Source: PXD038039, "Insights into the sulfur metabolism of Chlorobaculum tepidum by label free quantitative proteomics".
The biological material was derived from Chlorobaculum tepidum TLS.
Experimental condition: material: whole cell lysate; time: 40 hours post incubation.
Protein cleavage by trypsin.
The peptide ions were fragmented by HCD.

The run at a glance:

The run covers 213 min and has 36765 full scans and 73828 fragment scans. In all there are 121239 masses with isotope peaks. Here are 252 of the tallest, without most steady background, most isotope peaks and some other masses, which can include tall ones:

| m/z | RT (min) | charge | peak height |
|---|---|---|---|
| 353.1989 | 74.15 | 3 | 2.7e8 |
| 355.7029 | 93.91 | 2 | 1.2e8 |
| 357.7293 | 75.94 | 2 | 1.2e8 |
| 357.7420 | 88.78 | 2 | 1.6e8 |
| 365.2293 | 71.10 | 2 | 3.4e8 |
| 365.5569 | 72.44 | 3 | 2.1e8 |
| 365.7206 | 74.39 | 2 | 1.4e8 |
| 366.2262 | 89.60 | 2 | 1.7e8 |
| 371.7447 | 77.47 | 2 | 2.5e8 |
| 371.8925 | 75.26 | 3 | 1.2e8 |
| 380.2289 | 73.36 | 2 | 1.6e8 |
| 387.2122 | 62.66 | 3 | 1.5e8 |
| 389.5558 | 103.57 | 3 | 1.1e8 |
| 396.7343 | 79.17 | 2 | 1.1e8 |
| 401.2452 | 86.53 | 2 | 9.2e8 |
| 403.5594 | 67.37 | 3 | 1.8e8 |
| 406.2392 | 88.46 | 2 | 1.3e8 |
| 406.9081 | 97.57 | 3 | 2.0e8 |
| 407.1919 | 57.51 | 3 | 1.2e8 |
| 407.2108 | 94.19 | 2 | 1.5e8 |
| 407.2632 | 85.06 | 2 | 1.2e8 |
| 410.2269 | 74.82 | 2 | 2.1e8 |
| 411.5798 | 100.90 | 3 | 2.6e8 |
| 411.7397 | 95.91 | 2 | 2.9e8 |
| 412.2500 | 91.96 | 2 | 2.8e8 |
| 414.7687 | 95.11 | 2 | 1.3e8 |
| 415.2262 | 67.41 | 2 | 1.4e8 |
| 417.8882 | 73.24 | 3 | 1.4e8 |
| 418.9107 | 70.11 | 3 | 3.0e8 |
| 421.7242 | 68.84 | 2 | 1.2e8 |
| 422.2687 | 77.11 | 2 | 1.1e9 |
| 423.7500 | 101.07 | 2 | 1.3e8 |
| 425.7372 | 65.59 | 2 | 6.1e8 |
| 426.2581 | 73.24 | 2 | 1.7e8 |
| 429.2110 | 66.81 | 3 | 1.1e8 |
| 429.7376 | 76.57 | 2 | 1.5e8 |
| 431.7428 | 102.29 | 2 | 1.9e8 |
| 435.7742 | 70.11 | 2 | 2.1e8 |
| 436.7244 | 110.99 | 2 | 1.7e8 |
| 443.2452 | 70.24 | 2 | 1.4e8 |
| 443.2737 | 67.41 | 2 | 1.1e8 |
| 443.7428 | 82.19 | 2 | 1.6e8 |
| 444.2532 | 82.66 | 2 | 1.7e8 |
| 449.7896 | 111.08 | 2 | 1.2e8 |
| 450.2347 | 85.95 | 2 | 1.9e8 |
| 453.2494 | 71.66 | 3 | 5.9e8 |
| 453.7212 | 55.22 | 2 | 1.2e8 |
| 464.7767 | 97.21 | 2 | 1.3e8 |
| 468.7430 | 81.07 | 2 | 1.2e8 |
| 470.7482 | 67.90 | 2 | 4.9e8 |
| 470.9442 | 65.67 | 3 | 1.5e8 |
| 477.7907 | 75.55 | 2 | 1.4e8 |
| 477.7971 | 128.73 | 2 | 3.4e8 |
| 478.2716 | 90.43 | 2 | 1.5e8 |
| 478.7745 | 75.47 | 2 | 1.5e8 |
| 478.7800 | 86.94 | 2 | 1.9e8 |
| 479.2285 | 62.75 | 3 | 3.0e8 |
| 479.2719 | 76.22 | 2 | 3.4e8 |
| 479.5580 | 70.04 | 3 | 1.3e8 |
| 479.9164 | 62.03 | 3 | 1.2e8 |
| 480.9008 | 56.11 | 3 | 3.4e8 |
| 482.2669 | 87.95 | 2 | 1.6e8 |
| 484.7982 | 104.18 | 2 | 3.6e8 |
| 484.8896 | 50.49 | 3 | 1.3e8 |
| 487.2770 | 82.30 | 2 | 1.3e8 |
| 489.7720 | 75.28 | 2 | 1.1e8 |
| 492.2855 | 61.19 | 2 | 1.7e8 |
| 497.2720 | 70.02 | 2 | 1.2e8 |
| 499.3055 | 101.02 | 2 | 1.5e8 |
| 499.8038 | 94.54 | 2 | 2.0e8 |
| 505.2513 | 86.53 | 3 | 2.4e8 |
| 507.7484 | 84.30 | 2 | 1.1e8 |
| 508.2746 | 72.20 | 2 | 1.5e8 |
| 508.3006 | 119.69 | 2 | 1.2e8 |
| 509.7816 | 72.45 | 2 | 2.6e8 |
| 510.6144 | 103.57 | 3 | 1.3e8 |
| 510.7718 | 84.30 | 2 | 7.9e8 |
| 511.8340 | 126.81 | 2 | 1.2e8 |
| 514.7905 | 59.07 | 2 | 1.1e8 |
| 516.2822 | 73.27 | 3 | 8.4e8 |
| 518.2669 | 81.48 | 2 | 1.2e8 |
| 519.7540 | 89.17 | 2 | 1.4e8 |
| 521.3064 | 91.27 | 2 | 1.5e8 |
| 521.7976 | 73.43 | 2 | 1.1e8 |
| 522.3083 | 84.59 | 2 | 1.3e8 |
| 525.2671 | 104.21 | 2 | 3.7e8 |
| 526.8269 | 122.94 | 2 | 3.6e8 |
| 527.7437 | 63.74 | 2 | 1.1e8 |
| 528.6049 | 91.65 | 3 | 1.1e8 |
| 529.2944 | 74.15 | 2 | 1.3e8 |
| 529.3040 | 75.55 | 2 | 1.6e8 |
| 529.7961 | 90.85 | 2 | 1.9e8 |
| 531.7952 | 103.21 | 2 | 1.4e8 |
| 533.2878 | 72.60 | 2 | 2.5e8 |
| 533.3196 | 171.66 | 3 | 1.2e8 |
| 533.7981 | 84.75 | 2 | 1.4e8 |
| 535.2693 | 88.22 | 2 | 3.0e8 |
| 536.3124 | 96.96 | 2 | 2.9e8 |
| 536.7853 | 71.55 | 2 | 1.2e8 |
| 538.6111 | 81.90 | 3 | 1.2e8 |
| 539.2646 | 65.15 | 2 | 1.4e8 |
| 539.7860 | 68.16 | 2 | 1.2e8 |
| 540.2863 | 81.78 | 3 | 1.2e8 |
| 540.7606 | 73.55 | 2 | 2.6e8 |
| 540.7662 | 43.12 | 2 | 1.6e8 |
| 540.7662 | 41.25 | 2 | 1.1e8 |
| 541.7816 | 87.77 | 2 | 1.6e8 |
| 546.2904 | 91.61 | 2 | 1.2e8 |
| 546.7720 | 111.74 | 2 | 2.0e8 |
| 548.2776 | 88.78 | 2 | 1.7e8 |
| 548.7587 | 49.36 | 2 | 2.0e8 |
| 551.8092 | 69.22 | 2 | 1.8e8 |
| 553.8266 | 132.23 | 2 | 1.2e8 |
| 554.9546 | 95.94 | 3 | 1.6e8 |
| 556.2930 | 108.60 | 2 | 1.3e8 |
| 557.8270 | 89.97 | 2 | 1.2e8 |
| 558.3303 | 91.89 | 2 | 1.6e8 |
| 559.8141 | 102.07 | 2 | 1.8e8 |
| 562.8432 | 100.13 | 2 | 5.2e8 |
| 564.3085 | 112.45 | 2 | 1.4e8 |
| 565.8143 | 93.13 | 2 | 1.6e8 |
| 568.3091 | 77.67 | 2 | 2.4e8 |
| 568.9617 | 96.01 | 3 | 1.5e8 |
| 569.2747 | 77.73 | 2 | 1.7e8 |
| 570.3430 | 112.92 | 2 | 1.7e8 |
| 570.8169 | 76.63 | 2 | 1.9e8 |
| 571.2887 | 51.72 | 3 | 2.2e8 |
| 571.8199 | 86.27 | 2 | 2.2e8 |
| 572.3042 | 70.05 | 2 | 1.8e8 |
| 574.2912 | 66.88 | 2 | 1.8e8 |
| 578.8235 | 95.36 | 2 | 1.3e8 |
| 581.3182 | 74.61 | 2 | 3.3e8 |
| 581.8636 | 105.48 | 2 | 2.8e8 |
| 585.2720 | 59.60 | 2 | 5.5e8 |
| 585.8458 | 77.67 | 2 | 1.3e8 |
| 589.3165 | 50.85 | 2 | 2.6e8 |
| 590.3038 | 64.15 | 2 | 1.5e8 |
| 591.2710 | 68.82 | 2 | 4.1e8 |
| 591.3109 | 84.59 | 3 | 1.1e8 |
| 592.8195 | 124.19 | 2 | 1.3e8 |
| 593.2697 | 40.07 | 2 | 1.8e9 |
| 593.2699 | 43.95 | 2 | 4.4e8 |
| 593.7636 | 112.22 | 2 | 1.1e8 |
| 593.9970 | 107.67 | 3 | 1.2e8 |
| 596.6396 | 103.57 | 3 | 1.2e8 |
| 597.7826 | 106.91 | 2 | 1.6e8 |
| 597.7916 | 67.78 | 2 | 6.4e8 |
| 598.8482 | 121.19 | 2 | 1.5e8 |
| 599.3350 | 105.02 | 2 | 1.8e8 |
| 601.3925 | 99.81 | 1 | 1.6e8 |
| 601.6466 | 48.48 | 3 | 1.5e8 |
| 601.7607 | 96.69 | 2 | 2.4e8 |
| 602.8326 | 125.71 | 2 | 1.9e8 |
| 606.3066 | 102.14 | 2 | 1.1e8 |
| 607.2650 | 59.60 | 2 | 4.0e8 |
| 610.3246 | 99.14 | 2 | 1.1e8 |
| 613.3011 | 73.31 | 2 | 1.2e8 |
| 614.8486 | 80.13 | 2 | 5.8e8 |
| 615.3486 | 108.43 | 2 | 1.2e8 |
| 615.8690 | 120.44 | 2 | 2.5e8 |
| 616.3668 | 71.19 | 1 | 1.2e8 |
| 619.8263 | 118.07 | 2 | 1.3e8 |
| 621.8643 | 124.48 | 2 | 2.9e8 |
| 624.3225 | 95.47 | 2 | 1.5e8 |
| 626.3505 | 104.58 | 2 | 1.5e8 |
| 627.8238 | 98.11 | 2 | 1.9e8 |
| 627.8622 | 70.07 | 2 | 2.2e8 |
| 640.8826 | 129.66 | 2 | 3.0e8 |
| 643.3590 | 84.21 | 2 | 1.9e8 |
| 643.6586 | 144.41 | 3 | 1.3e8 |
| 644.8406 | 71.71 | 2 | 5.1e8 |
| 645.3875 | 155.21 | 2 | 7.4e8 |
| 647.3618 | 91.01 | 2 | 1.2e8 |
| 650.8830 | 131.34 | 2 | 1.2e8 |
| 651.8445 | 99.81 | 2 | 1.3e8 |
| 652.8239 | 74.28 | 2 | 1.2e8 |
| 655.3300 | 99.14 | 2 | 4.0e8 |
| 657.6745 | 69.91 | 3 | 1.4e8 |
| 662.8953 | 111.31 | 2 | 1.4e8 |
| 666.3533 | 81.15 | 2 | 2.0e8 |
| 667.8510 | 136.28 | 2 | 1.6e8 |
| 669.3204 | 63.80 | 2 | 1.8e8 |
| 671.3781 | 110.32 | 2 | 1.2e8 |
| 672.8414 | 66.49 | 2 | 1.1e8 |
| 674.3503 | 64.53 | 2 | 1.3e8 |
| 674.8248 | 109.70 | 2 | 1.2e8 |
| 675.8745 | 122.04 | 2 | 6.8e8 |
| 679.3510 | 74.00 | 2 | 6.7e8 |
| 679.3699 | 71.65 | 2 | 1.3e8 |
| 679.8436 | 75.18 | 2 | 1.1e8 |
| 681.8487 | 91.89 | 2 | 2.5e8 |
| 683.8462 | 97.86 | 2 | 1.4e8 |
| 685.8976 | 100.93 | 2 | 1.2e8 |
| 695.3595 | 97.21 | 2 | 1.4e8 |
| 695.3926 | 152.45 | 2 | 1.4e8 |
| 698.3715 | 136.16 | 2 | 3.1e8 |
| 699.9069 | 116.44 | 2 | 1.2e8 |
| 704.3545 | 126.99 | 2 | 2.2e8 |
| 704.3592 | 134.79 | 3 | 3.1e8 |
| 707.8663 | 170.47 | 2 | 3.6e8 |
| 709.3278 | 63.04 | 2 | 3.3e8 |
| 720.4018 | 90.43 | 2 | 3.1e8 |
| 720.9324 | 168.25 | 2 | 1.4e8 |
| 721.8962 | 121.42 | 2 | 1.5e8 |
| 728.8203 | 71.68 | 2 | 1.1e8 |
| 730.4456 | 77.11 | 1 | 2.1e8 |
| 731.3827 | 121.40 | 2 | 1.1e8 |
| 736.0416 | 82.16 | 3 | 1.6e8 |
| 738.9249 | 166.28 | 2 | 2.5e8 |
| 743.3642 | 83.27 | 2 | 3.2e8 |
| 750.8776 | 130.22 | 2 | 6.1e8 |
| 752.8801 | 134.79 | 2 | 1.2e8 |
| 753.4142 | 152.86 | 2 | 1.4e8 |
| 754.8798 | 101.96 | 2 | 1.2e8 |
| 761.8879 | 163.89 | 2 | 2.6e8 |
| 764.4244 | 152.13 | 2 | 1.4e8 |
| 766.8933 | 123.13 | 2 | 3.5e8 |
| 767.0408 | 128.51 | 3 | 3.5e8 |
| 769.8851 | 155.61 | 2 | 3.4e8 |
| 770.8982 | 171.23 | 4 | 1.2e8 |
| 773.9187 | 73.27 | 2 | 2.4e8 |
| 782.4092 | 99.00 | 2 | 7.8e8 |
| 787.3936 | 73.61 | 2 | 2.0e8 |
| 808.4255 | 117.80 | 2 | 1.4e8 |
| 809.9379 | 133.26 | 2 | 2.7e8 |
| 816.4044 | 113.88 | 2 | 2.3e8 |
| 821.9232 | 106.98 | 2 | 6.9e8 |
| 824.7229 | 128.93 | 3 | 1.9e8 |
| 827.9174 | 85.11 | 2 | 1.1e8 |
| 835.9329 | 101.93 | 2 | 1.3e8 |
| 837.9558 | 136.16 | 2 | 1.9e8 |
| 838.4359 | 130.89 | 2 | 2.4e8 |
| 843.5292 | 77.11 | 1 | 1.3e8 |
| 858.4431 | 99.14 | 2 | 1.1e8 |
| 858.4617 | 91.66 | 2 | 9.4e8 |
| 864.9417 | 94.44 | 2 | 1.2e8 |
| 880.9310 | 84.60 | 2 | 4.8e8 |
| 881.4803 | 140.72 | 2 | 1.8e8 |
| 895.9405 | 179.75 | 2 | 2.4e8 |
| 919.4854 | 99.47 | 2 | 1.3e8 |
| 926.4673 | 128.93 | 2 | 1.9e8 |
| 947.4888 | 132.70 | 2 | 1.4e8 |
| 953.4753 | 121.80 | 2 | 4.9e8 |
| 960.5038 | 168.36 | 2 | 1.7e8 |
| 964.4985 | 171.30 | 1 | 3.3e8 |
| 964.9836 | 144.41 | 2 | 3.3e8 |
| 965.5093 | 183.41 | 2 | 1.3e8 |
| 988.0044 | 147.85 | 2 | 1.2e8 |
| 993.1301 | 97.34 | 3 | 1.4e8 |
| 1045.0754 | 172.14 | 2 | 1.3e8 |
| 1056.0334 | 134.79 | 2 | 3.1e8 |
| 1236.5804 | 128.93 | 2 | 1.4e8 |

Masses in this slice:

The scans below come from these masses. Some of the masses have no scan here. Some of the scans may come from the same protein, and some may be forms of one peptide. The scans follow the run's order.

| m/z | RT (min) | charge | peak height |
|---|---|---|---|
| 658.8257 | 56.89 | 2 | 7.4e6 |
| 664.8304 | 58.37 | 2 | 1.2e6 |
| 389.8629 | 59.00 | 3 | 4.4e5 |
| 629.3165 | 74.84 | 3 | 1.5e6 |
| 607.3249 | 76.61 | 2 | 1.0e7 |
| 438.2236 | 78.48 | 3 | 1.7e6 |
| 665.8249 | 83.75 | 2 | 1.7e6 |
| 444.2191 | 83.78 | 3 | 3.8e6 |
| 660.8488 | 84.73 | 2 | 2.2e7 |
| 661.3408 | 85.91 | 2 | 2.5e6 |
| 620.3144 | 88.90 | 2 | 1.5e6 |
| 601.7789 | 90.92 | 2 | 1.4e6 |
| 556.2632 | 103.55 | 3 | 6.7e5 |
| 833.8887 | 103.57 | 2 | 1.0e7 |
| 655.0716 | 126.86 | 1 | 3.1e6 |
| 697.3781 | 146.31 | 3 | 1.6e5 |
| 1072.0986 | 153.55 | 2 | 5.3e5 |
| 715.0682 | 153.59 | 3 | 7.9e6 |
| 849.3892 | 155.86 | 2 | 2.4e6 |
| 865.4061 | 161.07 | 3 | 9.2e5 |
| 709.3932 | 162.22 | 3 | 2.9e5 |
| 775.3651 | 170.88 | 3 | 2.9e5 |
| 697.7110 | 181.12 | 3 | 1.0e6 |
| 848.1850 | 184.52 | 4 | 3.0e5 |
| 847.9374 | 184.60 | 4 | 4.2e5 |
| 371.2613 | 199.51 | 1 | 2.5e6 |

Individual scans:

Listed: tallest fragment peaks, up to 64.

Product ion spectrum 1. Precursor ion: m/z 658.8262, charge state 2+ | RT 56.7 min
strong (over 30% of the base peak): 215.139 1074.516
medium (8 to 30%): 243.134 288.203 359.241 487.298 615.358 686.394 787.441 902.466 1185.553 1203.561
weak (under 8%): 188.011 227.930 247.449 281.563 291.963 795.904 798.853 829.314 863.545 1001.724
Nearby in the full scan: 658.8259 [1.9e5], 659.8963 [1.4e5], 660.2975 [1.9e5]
Assignments: y2 +LR 288.20 | y3 +A 359.24 | y4 +Q 487.30 | y5 +Q 615.36 | y6 +A 686.39 | y7 +T 787.44 | y8 +D 902.47 | y10 +GD 1074.52 | y11 +E 1203.56 | b2 +IE 243.13 | y11-H2O 1185.55 | a2 215.14
Assignment: IEGDDTAQQALR
Confidence: confident
From: Glycosyl hydrolase, family 65 (CT0838, Q8KE52)

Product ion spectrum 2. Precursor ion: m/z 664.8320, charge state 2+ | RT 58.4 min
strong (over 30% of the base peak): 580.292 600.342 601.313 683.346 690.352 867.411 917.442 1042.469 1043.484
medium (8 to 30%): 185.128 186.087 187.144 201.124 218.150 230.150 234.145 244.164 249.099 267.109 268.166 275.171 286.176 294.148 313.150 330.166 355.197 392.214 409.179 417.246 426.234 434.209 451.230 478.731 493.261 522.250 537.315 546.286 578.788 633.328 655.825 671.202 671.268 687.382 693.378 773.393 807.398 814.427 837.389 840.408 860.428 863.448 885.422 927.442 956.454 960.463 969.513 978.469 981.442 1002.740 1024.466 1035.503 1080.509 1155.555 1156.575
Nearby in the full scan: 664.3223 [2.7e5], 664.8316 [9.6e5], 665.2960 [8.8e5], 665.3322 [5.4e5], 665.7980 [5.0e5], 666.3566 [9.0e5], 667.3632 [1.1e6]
Assignments: y2 +SK 234.15 | y4 +GT 392.21 | y5 +T 493.26 | y6 +S 580.29 | y7 +I 693.38 | y8 +M[+15.9949] 840.41 | y9 +S 927.44 | y10 +D 1042.47 | y11 +I 1155.56 | b3 +ATI 286.18 | y9-CH4SO 863.45 | y10-CH4SO 978.47 | y10-H2O 1024.47 | b3-H2O 268.17
Assignment: ATIDSM[+15.9949]ISTGTSK as its M+1 isotope
Confidence: fairly confident
From: Anti-anti-sigma factor, putative (CT0972, Q8KDS3)

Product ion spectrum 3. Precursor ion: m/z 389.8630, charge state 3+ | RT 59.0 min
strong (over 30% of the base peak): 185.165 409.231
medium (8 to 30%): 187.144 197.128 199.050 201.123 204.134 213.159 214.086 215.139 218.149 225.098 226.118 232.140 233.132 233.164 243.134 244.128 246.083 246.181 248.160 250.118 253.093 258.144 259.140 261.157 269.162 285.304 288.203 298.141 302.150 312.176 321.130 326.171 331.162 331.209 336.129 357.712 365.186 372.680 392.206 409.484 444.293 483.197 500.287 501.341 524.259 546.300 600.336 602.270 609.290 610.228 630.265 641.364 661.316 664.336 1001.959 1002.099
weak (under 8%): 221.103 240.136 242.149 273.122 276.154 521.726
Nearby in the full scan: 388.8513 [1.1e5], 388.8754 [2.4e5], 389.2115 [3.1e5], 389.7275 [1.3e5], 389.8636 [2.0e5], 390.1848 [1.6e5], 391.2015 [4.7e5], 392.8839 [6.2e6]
Assignments: y2 +HR 312.18 | y3 +P 409.23 | y4 +D 524.26 | y5 +H 661.32 | y5^2 331.16 | b2 +LV 213.16 | y3-NH3 392.21 | a2 185.17
Assignment: LVFM[+15.9949]HDPHR
Confidence: confident
From: Glycosyl hydrolase, family 65 (CT0838, Q8KE52)

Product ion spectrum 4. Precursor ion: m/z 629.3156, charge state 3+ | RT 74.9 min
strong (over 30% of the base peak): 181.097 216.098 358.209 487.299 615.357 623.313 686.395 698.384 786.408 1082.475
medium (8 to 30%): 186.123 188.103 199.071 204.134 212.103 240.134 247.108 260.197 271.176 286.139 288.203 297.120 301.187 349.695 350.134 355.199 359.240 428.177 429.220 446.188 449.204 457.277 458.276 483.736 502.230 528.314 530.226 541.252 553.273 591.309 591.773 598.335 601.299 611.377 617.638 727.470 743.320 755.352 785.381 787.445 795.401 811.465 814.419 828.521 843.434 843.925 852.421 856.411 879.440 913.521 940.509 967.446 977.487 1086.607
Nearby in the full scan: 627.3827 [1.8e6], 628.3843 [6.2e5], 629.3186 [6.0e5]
Relative to scan 1, this peptide measures about 569.29 Da heavier. Shared peaks include scan 1's y2, y3, y4, y5, y6 and y7.
Assignments: y2 +LR 288.20 | y3 +A 359.24 | y4 +Q 487.30 | y5 +Q 615.36 | y6 +A 686.40 | y7 +T 787.45 | y14^2 786.41 | y15^2 +D 843.93 | y16^2 +A 879.44 | b16^2 856.41 | y2-NH3 271.18 | y5-NH3 598.34 | b3-H2O 297.12 | b5-NH3 553.27 | b7-NH3 795.40 | b8-NH3 852.42 | b9-NH3 967.45 | b9-H2O^2 483.74 | b10-NH3 1082.48 | b10-H2O^2 541.25 | b11-H2O^2 591.77 | b14-H2O^2 755.35 | prec-H2O^3 623.31 | internal ADV 286.14
Assignment: QADVRIEGDDTAQQALR
Confidence: confident
From: Glycosyl hydrolase, family 65 (CT0838, Q8KE52)

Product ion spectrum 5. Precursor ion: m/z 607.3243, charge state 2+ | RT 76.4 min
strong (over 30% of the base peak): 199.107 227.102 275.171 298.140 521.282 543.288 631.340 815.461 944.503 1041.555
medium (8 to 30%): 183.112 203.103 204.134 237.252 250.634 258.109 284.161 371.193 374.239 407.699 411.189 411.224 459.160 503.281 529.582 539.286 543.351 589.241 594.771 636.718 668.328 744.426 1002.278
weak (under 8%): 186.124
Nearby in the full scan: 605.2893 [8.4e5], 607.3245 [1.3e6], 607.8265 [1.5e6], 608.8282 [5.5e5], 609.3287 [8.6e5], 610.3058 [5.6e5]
Assignments: y2 +GK 204.13 | y3 +A 275.17 | y4 +V 374.24 | y5 +E 503.28 | y6 +Q 631.34 | y7 +L 744.43 | y8 +A 815.46 | y9 +E 944.50 | y10 +P 1041.56 | y10^2 521.28 | y2-H2O 186.12 | internal PE-CO 199.11 | internal PE 227.10 | internal QE 258.11 | internal APE 298.14 | internal LQE 371.19 | internal PEAL 411.22 | internal PEALQE 668.33
Assignment: TAPEALQEVAGK
Confidence: confident
From: Glycosyl hydrolase, family 65 (CT0838, Q8KE52)

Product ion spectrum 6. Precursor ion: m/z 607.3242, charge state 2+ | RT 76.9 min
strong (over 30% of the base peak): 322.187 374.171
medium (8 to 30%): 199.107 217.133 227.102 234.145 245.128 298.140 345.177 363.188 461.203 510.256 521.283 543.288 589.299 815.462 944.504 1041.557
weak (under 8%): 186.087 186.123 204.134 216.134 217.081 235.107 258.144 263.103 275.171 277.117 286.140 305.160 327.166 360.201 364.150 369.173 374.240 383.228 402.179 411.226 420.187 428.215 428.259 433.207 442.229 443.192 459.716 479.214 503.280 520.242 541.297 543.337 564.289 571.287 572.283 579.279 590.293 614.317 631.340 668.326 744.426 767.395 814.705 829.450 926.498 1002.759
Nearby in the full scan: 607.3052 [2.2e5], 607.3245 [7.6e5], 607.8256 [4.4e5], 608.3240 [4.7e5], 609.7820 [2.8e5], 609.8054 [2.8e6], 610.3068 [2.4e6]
Same precursor as scan 5. The peaks in common include that scan's y4, y5, y6, y7, y8, y9, y10 and y10^2.
Assignments: y2 +GK 204.13 | y3 +A 275.17 | y4 +V 374.24 | y5 +E 503.28 | y6 +Q 631.34 | y7 +L 744.43 | y8 +A 815.46 | y9 +E 944.50 | y10 +P 1041.56 | y10^2 521.28 | y2-H2O 186.12 | y3-NH3 258.14 | y6-NH3 614.32 | y9-H2O 926.50
Assignment: TAPEALQEVAGK
Confidence: confident
From: Glycosyl hydrolase, family 65 (CT0838, Q8KE52)

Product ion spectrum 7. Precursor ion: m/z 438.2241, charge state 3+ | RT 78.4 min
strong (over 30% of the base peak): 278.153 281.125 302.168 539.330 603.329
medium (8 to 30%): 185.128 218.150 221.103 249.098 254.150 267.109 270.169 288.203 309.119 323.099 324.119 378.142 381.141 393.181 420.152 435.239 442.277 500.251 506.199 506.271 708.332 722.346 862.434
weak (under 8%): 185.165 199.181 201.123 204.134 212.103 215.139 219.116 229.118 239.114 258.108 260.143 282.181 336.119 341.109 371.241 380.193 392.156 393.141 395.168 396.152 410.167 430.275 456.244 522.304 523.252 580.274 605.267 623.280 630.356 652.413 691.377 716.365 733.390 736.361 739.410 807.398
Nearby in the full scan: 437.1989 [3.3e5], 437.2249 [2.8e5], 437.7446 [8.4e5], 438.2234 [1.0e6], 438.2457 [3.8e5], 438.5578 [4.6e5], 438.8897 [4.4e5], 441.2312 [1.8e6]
Assignments: y2 +MK 278.15 | y3 +D 393.18 | y6 +QVL 733.39 | y7 +E 862.43 | y8^2 +H 500.25 | b2 +AL 185.13 | b5 +EHE 580.27 | b6 +Q 708.33 | b7 +V 807.40 | y2-H2O 260.14 | y6-NH3 716.37
Assignment: ALEHEQVLDMK
Confidence: confident
From: Glycosyl hydrolase, family 65 (CT0838, Q8KE52)

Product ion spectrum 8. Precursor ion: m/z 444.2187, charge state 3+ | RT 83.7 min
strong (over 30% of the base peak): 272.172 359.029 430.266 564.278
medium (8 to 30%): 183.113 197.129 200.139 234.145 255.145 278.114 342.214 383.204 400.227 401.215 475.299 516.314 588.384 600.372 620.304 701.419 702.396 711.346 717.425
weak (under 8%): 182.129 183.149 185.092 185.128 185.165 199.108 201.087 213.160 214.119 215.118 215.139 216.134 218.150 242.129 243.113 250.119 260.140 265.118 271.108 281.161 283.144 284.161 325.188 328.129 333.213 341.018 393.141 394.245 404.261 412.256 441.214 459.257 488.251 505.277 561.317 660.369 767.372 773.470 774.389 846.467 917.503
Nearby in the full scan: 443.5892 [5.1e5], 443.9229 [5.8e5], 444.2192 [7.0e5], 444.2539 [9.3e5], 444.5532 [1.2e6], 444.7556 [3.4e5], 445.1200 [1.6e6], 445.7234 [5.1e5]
Assignments: y2 +PR 272.17 | y3 +E 401.22 | y4 +Y 564.28 | y5 +F 711.35 | b3 +KVN 342.21 | b4 +Y 505.28 | b5 +D 620.30 | b6 +F 767.37 | y2-NH3 255.15 | y3-H2O 383.20 | b3-NH3 325.19 | b4-NH3 488.25 | internal NYD 393.14
Assignment: KVNYDFYEPR
Confidence: confident
From: Glycosyl hydrolase, family 65 (CT0838, Q8KE52)
Likely also present: WTGIPVSK, charge 2, m/z 444.25; its peaks: y2 234.15 | y3 333.21 | y4 430.27 | y6 600.37 | y7 701.42

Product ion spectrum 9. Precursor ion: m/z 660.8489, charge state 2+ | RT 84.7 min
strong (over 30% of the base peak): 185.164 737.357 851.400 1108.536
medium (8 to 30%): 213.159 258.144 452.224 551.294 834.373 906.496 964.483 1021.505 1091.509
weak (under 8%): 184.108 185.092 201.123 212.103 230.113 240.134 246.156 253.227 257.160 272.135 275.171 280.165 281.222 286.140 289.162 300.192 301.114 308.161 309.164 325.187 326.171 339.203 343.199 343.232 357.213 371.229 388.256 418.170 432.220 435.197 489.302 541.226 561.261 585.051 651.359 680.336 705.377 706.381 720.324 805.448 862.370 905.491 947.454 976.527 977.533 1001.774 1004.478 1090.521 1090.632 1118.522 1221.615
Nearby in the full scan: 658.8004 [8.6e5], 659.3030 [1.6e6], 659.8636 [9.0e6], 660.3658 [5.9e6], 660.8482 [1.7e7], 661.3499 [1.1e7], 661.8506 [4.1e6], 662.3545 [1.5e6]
Assignments: y2 +NR 289.16 | y3 +Y 452.22 | y4 +V 551.29 | y5 +E 680.34 | y6 +G 737.36 | y7 +N 851.40 | y8 +L 964.48 | y9 +G 1021.51 | y10 +S 1108.54 | y11 +L 1221.62 | b2 +VL 213.16 | b3 +S 300.19 | b4 +G 357.21 | y2-NH3 272.14 | y3-NH3 435.20 | y6-NH3 720.32 | y7-NH3 834.37 | y8-NH3 947.45 | y9-NH3 1004.48 | y10-H2O 1090.52 | y10-NH3 1091.51 | b4-H2O 339.20 | a2 185.16 | internal LS 201.12 | internal LSG-H2O 240.13 | internal LSG 258.14 | internal GEV 286.14 | internal NGE 301.11 | internal LSGL 371.23
Assignment: VLSGLNGEVYNR
Confidence: confident
From: Glycosyl hydrolase, family 65 (CT0838, Q8KE52)
Likely also present: QTLATVTDTIQK, charge 2, m/z 659.87; its peaks: b2 230.11 | y2 275.17 | b3 343.20 | y3 388.26 | y4 489.30 | y6 705.38 | y8 905.49 | y9 976.53

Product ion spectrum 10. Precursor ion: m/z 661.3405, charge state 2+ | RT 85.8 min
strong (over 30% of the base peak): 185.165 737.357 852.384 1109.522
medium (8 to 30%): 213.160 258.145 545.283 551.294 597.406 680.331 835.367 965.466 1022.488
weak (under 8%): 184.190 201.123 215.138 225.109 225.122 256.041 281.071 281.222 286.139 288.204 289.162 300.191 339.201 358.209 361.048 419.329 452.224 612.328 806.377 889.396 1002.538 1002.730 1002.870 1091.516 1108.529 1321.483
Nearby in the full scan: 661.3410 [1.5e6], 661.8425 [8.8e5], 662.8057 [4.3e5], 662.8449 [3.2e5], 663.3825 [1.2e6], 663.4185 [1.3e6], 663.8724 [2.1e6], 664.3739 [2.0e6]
Against scan 9, this peptide measures about 0.98 Da heavier. Recurring here: scan 9's b2, b3, y2, y3, y4, y5 and y6. Shifted by that mass: scan 9's y7 to 852.38, y8 to 965.47, y9 to 1022.49, y10 to 1109.52.
Assignments: y2 +NR 289.16 | y3 +Y 452.22 | y4 +V 551.29 | y5 +E 680.33 | y6 +G 737.36 | y7 +N[+0.9840] 852.38 | y8 +L 965.47 | y9 +G 1022.49 | y10 +S 1109.52 | b2 +VL 213.16 | b3 +S 300.19 | y10-H2O 1091.52 | b4-H2O 339.20 | a2 185.17 | internal LS 201.12 | internal LSG 258.15 | internal GLN[+0.9840] 286.14
Assignment: VLSGLN[+0.9840]GEVYNR
Confidence: confident
From: Glycosyl hydrolase, family 65 (CT0838, Q8KE52)

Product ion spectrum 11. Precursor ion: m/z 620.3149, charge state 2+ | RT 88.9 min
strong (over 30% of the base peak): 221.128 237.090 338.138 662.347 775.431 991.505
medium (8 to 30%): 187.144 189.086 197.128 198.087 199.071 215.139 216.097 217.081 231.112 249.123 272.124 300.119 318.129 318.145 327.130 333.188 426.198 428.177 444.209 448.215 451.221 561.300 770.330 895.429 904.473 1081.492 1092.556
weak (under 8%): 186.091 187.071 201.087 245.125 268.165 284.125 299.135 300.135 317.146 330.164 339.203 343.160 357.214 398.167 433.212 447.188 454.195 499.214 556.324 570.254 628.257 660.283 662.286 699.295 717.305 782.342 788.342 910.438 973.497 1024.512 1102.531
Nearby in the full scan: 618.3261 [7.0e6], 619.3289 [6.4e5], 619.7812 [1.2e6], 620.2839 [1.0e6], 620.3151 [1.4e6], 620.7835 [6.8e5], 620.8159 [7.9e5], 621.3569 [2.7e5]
Assignments: y3 +ASR 333.19 | y4 +D 448.22 | y5 +I 561.30 | y6 +T 662.35 | y7 +I 775.43 | y8 +E 904.47 | y9 +S 991.51 | y10 +T 1092.56 | b2 +FT 249.12 | y2-NH3 245.13 | y9-H2O 973.50 | b2-H2O 231.11 | b3-H2O 318.15 | b4-H2O 447.19 | a2 221.13 | internal DA 187.07 | internal IT-CO 187.14 | internal TS 189.09 | internal IT-H2O 197.13 | internal SE-H2O 199.07 | internal IT 215.14 | internal SE 217.08 | internal TSE-H2O 300.12 | internal TSE 318.13 | internal SEI 330.16
Assignment: FTSEITIDASR
Confidence: confident
From: Glycosyl hydrolase, family 65 (CT0838, Q8KE52)
Likely also present: GASETAEAAITAM[+15.9949], charge 2, m/z 619.78; its peaks: b3 216.10 | y2 237.09 | y3 338.14 | y4 451.22 | b8 717.31 | b9 788.34

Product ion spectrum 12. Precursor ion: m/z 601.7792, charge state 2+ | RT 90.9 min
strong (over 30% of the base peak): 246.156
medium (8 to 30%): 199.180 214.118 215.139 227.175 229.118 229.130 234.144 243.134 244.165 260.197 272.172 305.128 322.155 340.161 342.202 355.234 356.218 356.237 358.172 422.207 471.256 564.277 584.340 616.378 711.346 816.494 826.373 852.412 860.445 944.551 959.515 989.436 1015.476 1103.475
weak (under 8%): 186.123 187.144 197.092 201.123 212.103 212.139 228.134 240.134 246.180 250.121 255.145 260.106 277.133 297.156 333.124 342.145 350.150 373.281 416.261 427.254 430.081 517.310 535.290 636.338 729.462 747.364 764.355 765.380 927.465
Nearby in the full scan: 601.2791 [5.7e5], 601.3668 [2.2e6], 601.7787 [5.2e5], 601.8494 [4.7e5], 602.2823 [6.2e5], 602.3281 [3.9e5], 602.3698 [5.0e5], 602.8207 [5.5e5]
Compared with scan 8, this peptide measures about 128.09 Da lighter. Shared peaks include scan 8's y2, y4 and y5. Moved by the same mass: that scan's b3 to 214.12 (b2 here).
Assignments: y2 +PR 272.17 | y4 +YE 564.28 | y5 +F 711.35 | y6 +D 826.37 | y7 +Y 989.44 | y8 +N 1103.48 | b2 +VN 214.12 | y2-NH3 255.15 | b2-NH3 197.09 | a2 186.12
Assignment: VNYDFYEPR
Confidence: confident
From: Glycosyl hydrolase, family 65 (CT0838, Q8KE52)

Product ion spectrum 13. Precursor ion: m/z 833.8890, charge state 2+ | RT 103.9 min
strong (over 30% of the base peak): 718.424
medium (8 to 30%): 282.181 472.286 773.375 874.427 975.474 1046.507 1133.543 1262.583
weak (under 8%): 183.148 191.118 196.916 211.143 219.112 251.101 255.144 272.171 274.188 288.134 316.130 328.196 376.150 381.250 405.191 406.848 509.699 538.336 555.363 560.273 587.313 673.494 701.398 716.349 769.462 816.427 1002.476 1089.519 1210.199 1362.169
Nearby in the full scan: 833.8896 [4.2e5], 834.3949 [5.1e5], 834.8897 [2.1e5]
Assignments: y2 +PR 272.17 | y4 +VT 472.29 | y5 +D 587.31 | y6 +E 716.35 | y7 +G 773.38 | y8 +T 874.43 | y9 +T 975.47 | y10 +A 1046.51 | y11 +S 1133.54 | y12 +E 1262.58 | b2 +FA 219.11 | b3 +W 405.19 | y2-NH3 255.14 | a2 191.12
Assignment: FAWESATTGEDVTPR
Confidence: confident
From: Glycosyl hydrolase, family 65 (CT0838, Q8KE52)

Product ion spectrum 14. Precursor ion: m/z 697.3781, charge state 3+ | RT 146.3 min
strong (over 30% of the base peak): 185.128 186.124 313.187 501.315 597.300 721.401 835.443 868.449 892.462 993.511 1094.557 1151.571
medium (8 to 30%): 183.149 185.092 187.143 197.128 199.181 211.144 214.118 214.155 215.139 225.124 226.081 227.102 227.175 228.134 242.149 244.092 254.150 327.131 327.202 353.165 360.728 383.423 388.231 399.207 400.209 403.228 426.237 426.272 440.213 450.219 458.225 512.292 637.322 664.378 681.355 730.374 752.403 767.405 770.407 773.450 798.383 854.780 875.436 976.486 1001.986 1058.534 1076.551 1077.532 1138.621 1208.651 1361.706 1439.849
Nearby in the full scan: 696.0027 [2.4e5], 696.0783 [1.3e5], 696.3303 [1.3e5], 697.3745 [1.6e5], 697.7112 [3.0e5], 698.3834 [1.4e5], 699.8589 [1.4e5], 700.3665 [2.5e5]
Assignments: y3 +NVR 388.23 | y4 +L 501.32 | y5 +Y 664.38 | y6 +G 721.40 | y7 +N 835.44 | y8 +G 892.46 | y9 +T 993.51 | y10 +T 1094.56 | b2 +AI 185.13 | b3 +Q 313.19 | b4 +I 426.27 | b7 +NET 770.41 | y8-NH3 875.44 | y9-NH3 976.49 | y10-H2O 1076.55 | y10-NH3 1077.53 | y14-NH3^2 767.41 | internal NV-CO 186.12 | internal TL-CO 187.14 | internal TL-H2O 197.13 | internal LL-CO 199.18 | internal NV 214.12 | internal IQ-CO 214.16 | internal TL 215.14 | internal NE-H2O 226.08 | internal LL 227.18 | internal IN 228.13 | internal IQ 242.15 | internal NE 244.09 | internal LNV 327.20 | internal INET 458.23
Assignment: AIQINETLLTTGNGYLNVR
Confidence: confident
From: Glycosyl hydrolase, family 65 (CT0838, Q8KE52)

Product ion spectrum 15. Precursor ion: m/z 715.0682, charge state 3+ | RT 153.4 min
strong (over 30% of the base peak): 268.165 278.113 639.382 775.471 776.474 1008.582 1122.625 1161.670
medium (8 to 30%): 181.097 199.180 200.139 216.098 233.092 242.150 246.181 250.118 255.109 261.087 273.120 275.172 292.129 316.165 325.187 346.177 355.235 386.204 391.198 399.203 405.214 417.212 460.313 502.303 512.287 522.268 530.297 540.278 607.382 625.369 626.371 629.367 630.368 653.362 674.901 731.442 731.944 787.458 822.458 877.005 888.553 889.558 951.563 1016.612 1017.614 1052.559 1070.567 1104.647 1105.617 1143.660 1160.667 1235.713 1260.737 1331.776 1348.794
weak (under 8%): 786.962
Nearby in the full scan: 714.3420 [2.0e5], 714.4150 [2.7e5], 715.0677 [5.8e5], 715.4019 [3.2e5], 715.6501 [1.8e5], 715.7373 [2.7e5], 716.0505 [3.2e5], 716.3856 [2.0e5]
Assignments: y3 +GAK 275.17 | y7 639.38 | y10 +PSK 951.56 | y11 +G 1008.58 | y12 +N 1122.63 | y13 +I 1235.71 | y14 +L 1348.79 | y14^2 674.90 | y15^2 +L 731.44 | y17^2 +YQ 877.01 | b2 +YN 278.11 | b3 +I 391.20 | y2-H2O 200.14 | y14-NH3 1331.78 | y16-NH3^2 786.96 | b2-NH3 261.09 | a2 250.12 | internal IGA 242.15 | internal GPI 268.17 | internal GPIG 325.19 | internal QLL 355.24 | internal IYQ 405.21 | y15^2 isotope 731.94 | y16-NH3^2 isotope 787.46
Assignment: YNIYQLLINGPSKPGPIGAK
Confidence: confident
From: Glycosyl hydrolase, family 65 (CT0838, Q8KE52)

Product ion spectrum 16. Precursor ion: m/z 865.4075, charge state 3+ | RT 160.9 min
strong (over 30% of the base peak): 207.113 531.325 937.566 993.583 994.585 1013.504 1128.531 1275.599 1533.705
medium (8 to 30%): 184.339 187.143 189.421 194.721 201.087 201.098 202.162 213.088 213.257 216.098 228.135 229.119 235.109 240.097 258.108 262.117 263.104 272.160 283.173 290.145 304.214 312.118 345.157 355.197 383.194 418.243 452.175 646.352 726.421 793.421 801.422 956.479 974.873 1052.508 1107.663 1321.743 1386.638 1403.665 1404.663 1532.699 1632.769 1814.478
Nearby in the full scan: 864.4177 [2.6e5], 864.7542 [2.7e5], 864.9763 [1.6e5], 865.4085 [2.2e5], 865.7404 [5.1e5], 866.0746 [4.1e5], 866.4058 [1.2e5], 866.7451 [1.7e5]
Assignments: y2 +DR 290.15 | y3 +K 418.24 | y4 +L 531.33 | y5 +D 646.35 | y6 +F 793.42 | y7 +Y 956.48 | y8 +G 1013.50 | y9 +D 1128.53 | y10 +F 1275.60 | y11 +Q 1403.67 | y12 +E 1532.70 | b2 +FS 235.11 | y11-NH3 1386.64 | b3-H2O 345.16 | a2 207.11 | internal EA 201.09 | internal SQ 216.10 | internal VE 229.12 | internal QE-H2O 240.10 | internal QE 258.11 | internal FD 263.10 | internal TGL 272.16 | y11 isotope 1404.66 | y12 isotope 1533.71
Assignment: FSQEAETGLVEQFDGYFDLKDR
Confidence: confident
From: Glycosyl hydrolase, family 65 (CT0838, Q8KE52)

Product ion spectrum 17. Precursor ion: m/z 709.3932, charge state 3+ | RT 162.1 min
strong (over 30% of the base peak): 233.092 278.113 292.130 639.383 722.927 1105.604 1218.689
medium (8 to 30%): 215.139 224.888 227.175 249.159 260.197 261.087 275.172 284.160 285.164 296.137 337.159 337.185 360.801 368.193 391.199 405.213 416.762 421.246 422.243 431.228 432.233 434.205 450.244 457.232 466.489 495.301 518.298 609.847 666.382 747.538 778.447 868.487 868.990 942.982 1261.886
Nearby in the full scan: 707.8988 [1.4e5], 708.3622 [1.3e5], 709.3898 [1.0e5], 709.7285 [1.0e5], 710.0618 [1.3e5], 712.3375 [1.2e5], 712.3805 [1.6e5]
Assignments: y3 +GAK 275.17 | y7 639.38 | y12 1105.60 | y13 +I 1218.69 | y13^2 609.85 | y14^2 +L 666.38 | y15^2 +L 722.93 | y17^2 +YQ 868.49 | b2 +YN 278.11 | b3 +I 391.20 | y16-NH3^2 778.45 | b2-NH3 261.09 | internal LL 227.18 | internal YQ 292.13 | internal IYQ 405.21 | internal PGPIG 422.24 | internal IYQL 518.30 | y17^2 isotope 868.99
Assignment: YNIYQLLIN[-17.0265]GPSKPGPIGAK
Confidence: doubtful
From: Glycosyl hydrolase, family 65 (CT0838, Q8KE52), if the peptide is right

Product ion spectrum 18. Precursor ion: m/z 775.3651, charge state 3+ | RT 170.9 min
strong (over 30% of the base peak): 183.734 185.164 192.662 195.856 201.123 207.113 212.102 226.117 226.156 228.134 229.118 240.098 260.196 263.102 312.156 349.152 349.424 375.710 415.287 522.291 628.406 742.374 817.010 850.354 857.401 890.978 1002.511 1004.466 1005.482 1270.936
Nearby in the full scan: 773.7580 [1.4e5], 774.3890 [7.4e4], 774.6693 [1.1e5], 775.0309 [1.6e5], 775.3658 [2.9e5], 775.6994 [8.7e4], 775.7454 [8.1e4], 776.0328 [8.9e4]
Assignments: y2 +LK 260.20 | y4 +FD 522.29 | y6 +GY 742.37 | y7 +D 857.40 | y8 +F 1004.47 | b8 850.35 | a2 207.11
Assignment: FSQEAETGLVEQFDGYFDLK as its M+1 isotope
Confidence: fairly confident
From: Glycosyl hydrolase, family 65 (CT0838, Q8KE52)

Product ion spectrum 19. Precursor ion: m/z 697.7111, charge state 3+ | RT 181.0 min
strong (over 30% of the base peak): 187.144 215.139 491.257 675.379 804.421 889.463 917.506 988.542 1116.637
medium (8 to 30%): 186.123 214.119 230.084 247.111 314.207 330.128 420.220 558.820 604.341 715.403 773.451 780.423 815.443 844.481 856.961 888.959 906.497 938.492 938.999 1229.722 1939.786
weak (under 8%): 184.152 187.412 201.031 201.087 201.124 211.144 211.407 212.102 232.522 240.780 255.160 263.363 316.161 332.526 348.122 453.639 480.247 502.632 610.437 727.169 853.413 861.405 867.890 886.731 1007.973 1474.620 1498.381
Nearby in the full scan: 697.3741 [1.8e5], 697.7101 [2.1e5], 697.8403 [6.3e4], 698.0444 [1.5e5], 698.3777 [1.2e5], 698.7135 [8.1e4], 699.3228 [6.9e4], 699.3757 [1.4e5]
Assignments: -
Assignment: none found
Seems to contain ions of: TLVM[+15.9949]AEEALKAIEAIASTGR, charge 3, m/z 697.38; its peaks: b2 215.14 | b3 314.21 | y4 420.22 | y5 491.26 | y6 604.34 | y7 675.38 | y8 804.42 | b8 861.41 | y9 917.51 | y10 988.54 | y11 1116.64 | y12 1229.72

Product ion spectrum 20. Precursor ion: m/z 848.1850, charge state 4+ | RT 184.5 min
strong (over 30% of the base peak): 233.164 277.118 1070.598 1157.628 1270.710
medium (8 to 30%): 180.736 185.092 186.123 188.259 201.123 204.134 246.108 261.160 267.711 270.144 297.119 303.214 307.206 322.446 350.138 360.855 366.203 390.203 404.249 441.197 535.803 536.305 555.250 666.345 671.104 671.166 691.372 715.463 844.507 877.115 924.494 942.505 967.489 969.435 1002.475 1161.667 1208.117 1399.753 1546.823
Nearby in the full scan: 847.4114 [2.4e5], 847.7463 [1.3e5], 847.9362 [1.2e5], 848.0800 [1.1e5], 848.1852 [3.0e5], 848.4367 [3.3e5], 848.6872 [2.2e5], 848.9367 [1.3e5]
Assignments: y2 +RK 303.21 | y5 +WLL 715.46 | y6 +E 844.51 | y8 +PE 1070.60 | y8^2 535.80 | y9 +S 1157.63 | y10 +L 1270.71 | y11 +E 1399.75 | y12 +F 1546.82 | y20^2 1208.12 | b3 +TGS 246.11 | y11-H2O^2 691.37 | internal SP 185.09 | internal GK 186.12 | internal SL 201.12 | internal LF-CO 233.16 | internal LF 261.16 | internal FE 277.12 | internal LFE 390.20 | internal PVDE 441.20 | y8^2 isotope 536.31
Assignment: TGSSLLDDGKPVDELDSLFELSPEEWLLRK as its M+1 isotope
Confidence: fairly confident
From: Glycosyl hydrolase, family 65 (CT0838, Q8KE52)

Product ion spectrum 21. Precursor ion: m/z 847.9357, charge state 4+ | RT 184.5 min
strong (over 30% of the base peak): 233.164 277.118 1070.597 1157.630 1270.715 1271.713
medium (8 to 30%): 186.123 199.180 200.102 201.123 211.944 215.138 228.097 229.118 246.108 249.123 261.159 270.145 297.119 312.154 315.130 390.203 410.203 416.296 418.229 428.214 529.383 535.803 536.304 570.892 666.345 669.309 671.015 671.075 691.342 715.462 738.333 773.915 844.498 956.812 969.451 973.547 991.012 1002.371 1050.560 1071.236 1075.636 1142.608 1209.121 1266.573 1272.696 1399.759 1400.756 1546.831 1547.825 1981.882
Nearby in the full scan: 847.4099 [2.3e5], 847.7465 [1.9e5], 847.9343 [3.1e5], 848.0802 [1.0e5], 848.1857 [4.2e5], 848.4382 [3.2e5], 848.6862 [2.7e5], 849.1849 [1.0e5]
Assignments: y3 +LRK 416.30 | y4 +L 529.38 | y5 +W 715.46 | y6 +E 844.50 | y7 +E 973.55 | y8 +P 1070.60 | y8^2 535.80 | y9 +S 1157.63 | y10 +L 1270.72 | y11 +E 1399.76 | y12 +F 1546.83 | y12^2 773.92 | b3 +TGS 246.11 | b3-H2O 228.10 | b4-H2O 315.13 | b5-H2O 428.21 | internal PVD 312.15 | internal LFE 390.20 | internal PVDELD 669.31 | y8^2 isotope 536.30 | y10 isotope 1271.71 | y11 isotope 1400.76 | y12 isotope 1547.83
Assignment: TGSSLLDDGKPVDELDSLFELSPEEWLLRK
Confidence: fairly confident
From: Glycosyl hydrolase, family 65 (CT0838, Q8KE52)

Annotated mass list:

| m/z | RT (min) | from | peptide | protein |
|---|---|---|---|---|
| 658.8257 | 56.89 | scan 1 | IEGDDTAQQALR | Glycosyl hydrolase, family 65 (Q8KE52) |
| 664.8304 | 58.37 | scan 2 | ATIDSM[+15.9949]ISTGTSK as its M+1 isotope | Anti-anti-sigma factor, putative (Q8KDS3) |
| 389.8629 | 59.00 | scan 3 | LVFM[+15.9949]HDPHR | Glycosyl hydrolase, family 65 (Q8KE52) |
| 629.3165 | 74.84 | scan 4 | QADVRIEGDDTAQQALR | Glycosyl hydrolase, family 65 (Q8KE52) |
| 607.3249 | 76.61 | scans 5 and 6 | TAPEALQEVAGK | Glycosyl hydrolase, family 65 (Q8KE52) |
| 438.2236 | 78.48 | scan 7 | ALEHEQVLDMK | Glycosyl hydrolase, family 65 (Q8KE52) |
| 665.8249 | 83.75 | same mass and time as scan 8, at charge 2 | KVNYDFYEPR | Glycosyl hydrolase, family 65 (Q8KE52) |
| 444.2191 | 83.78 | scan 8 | KVNYDFYEPR | Glycosyl hydrolase, family 65 (Q8KE52) |
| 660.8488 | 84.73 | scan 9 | VLSGLNGEVYNR | Glycosyl hydrolase, family 65 (Q8KE52) |
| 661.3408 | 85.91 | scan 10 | VLSGLN[+0.9840]GEVYNR | Glycosyl hydrolase, family 65 (Q8KE52) |
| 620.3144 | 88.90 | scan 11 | FTSEITIDASR | Glycosyl hydrolase, family 65 (Q8KE52) |
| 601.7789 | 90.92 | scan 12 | VNYDFYEPR | Glycosyl hydrolase, family 65 (Q8KE52) |
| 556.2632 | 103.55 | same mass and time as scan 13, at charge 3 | FAWESATTGEDVTPR | Glycosyl hydrolase, family 65 (Q8KE52) |
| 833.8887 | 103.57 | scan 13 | FAWESATTGEDVTPR | Glycosyl hydrolase, family 65 (Q8KE52) |
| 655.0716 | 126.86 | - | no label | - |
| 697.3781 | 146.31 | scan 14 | AIQINETLLTTGNGYLNVR | Glycosyl hydrolase, family 65 (Q8KE52) |
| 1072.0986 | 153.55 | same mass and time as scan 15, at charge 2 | YNIYQLLINGPSKPGPIGAK | Glycosyl hydrolase, family 65 (Q8KE52) |
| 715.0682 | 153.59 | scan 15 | YNIYQLLINGPSKPGPIGAK | Glycosyl hydrolase, family 65 (Q8KE52) |
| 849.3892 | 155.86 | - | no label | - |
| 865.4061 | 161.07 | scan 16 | FSQEAETGLVEQFDGYFDLKDR | Glycosyl hydrolase, family 65 (Q8KE52) |
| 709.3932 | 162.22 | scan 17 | YNIYQLLIN[-17.0265]GPSKPGPIGAK (only a guess) | Glycosyl hydrolase, family 65 (Q8KE52), if the peptide is right |
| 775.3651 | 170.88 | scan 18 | FSQEAETGLVEQFDGYFDLK as its M+1 isotope | Glycosyl hydrolase, family 65 (Q8KE52) |
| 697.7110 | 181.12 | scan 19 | no label | - |
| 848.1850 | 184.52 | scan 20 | TGSSLLDDGKPVDELDSLFELSPEEWLLRK as its M+1 isotope | Glycosyl hydrolase, family 65 (Q8KE52) |
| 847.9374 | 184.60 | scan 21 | TGSSLLDDGKPVDELDSLFELSPEEWLLRK | Glycosyl hydrolase, family 65 (Q8KE52) |
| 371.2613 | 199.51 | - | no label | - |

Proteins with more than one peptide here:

- Scans 1, 3, 4, 5, 6, 7, 8, 9, 10, 11, 12, 13, 14, 15, 16, 18, 20 and 21: 15 peptides of Glycosyl hydrolase, family 65 (CT0838, Q8KE52). These scans cover residues 2-31, 40-58, 113-123, 148-156, 174-185, 248-258, 317-353, 412-426, 536-547, 567-588 and 638-647 of its 791 residues. Scan 17 may belong here too.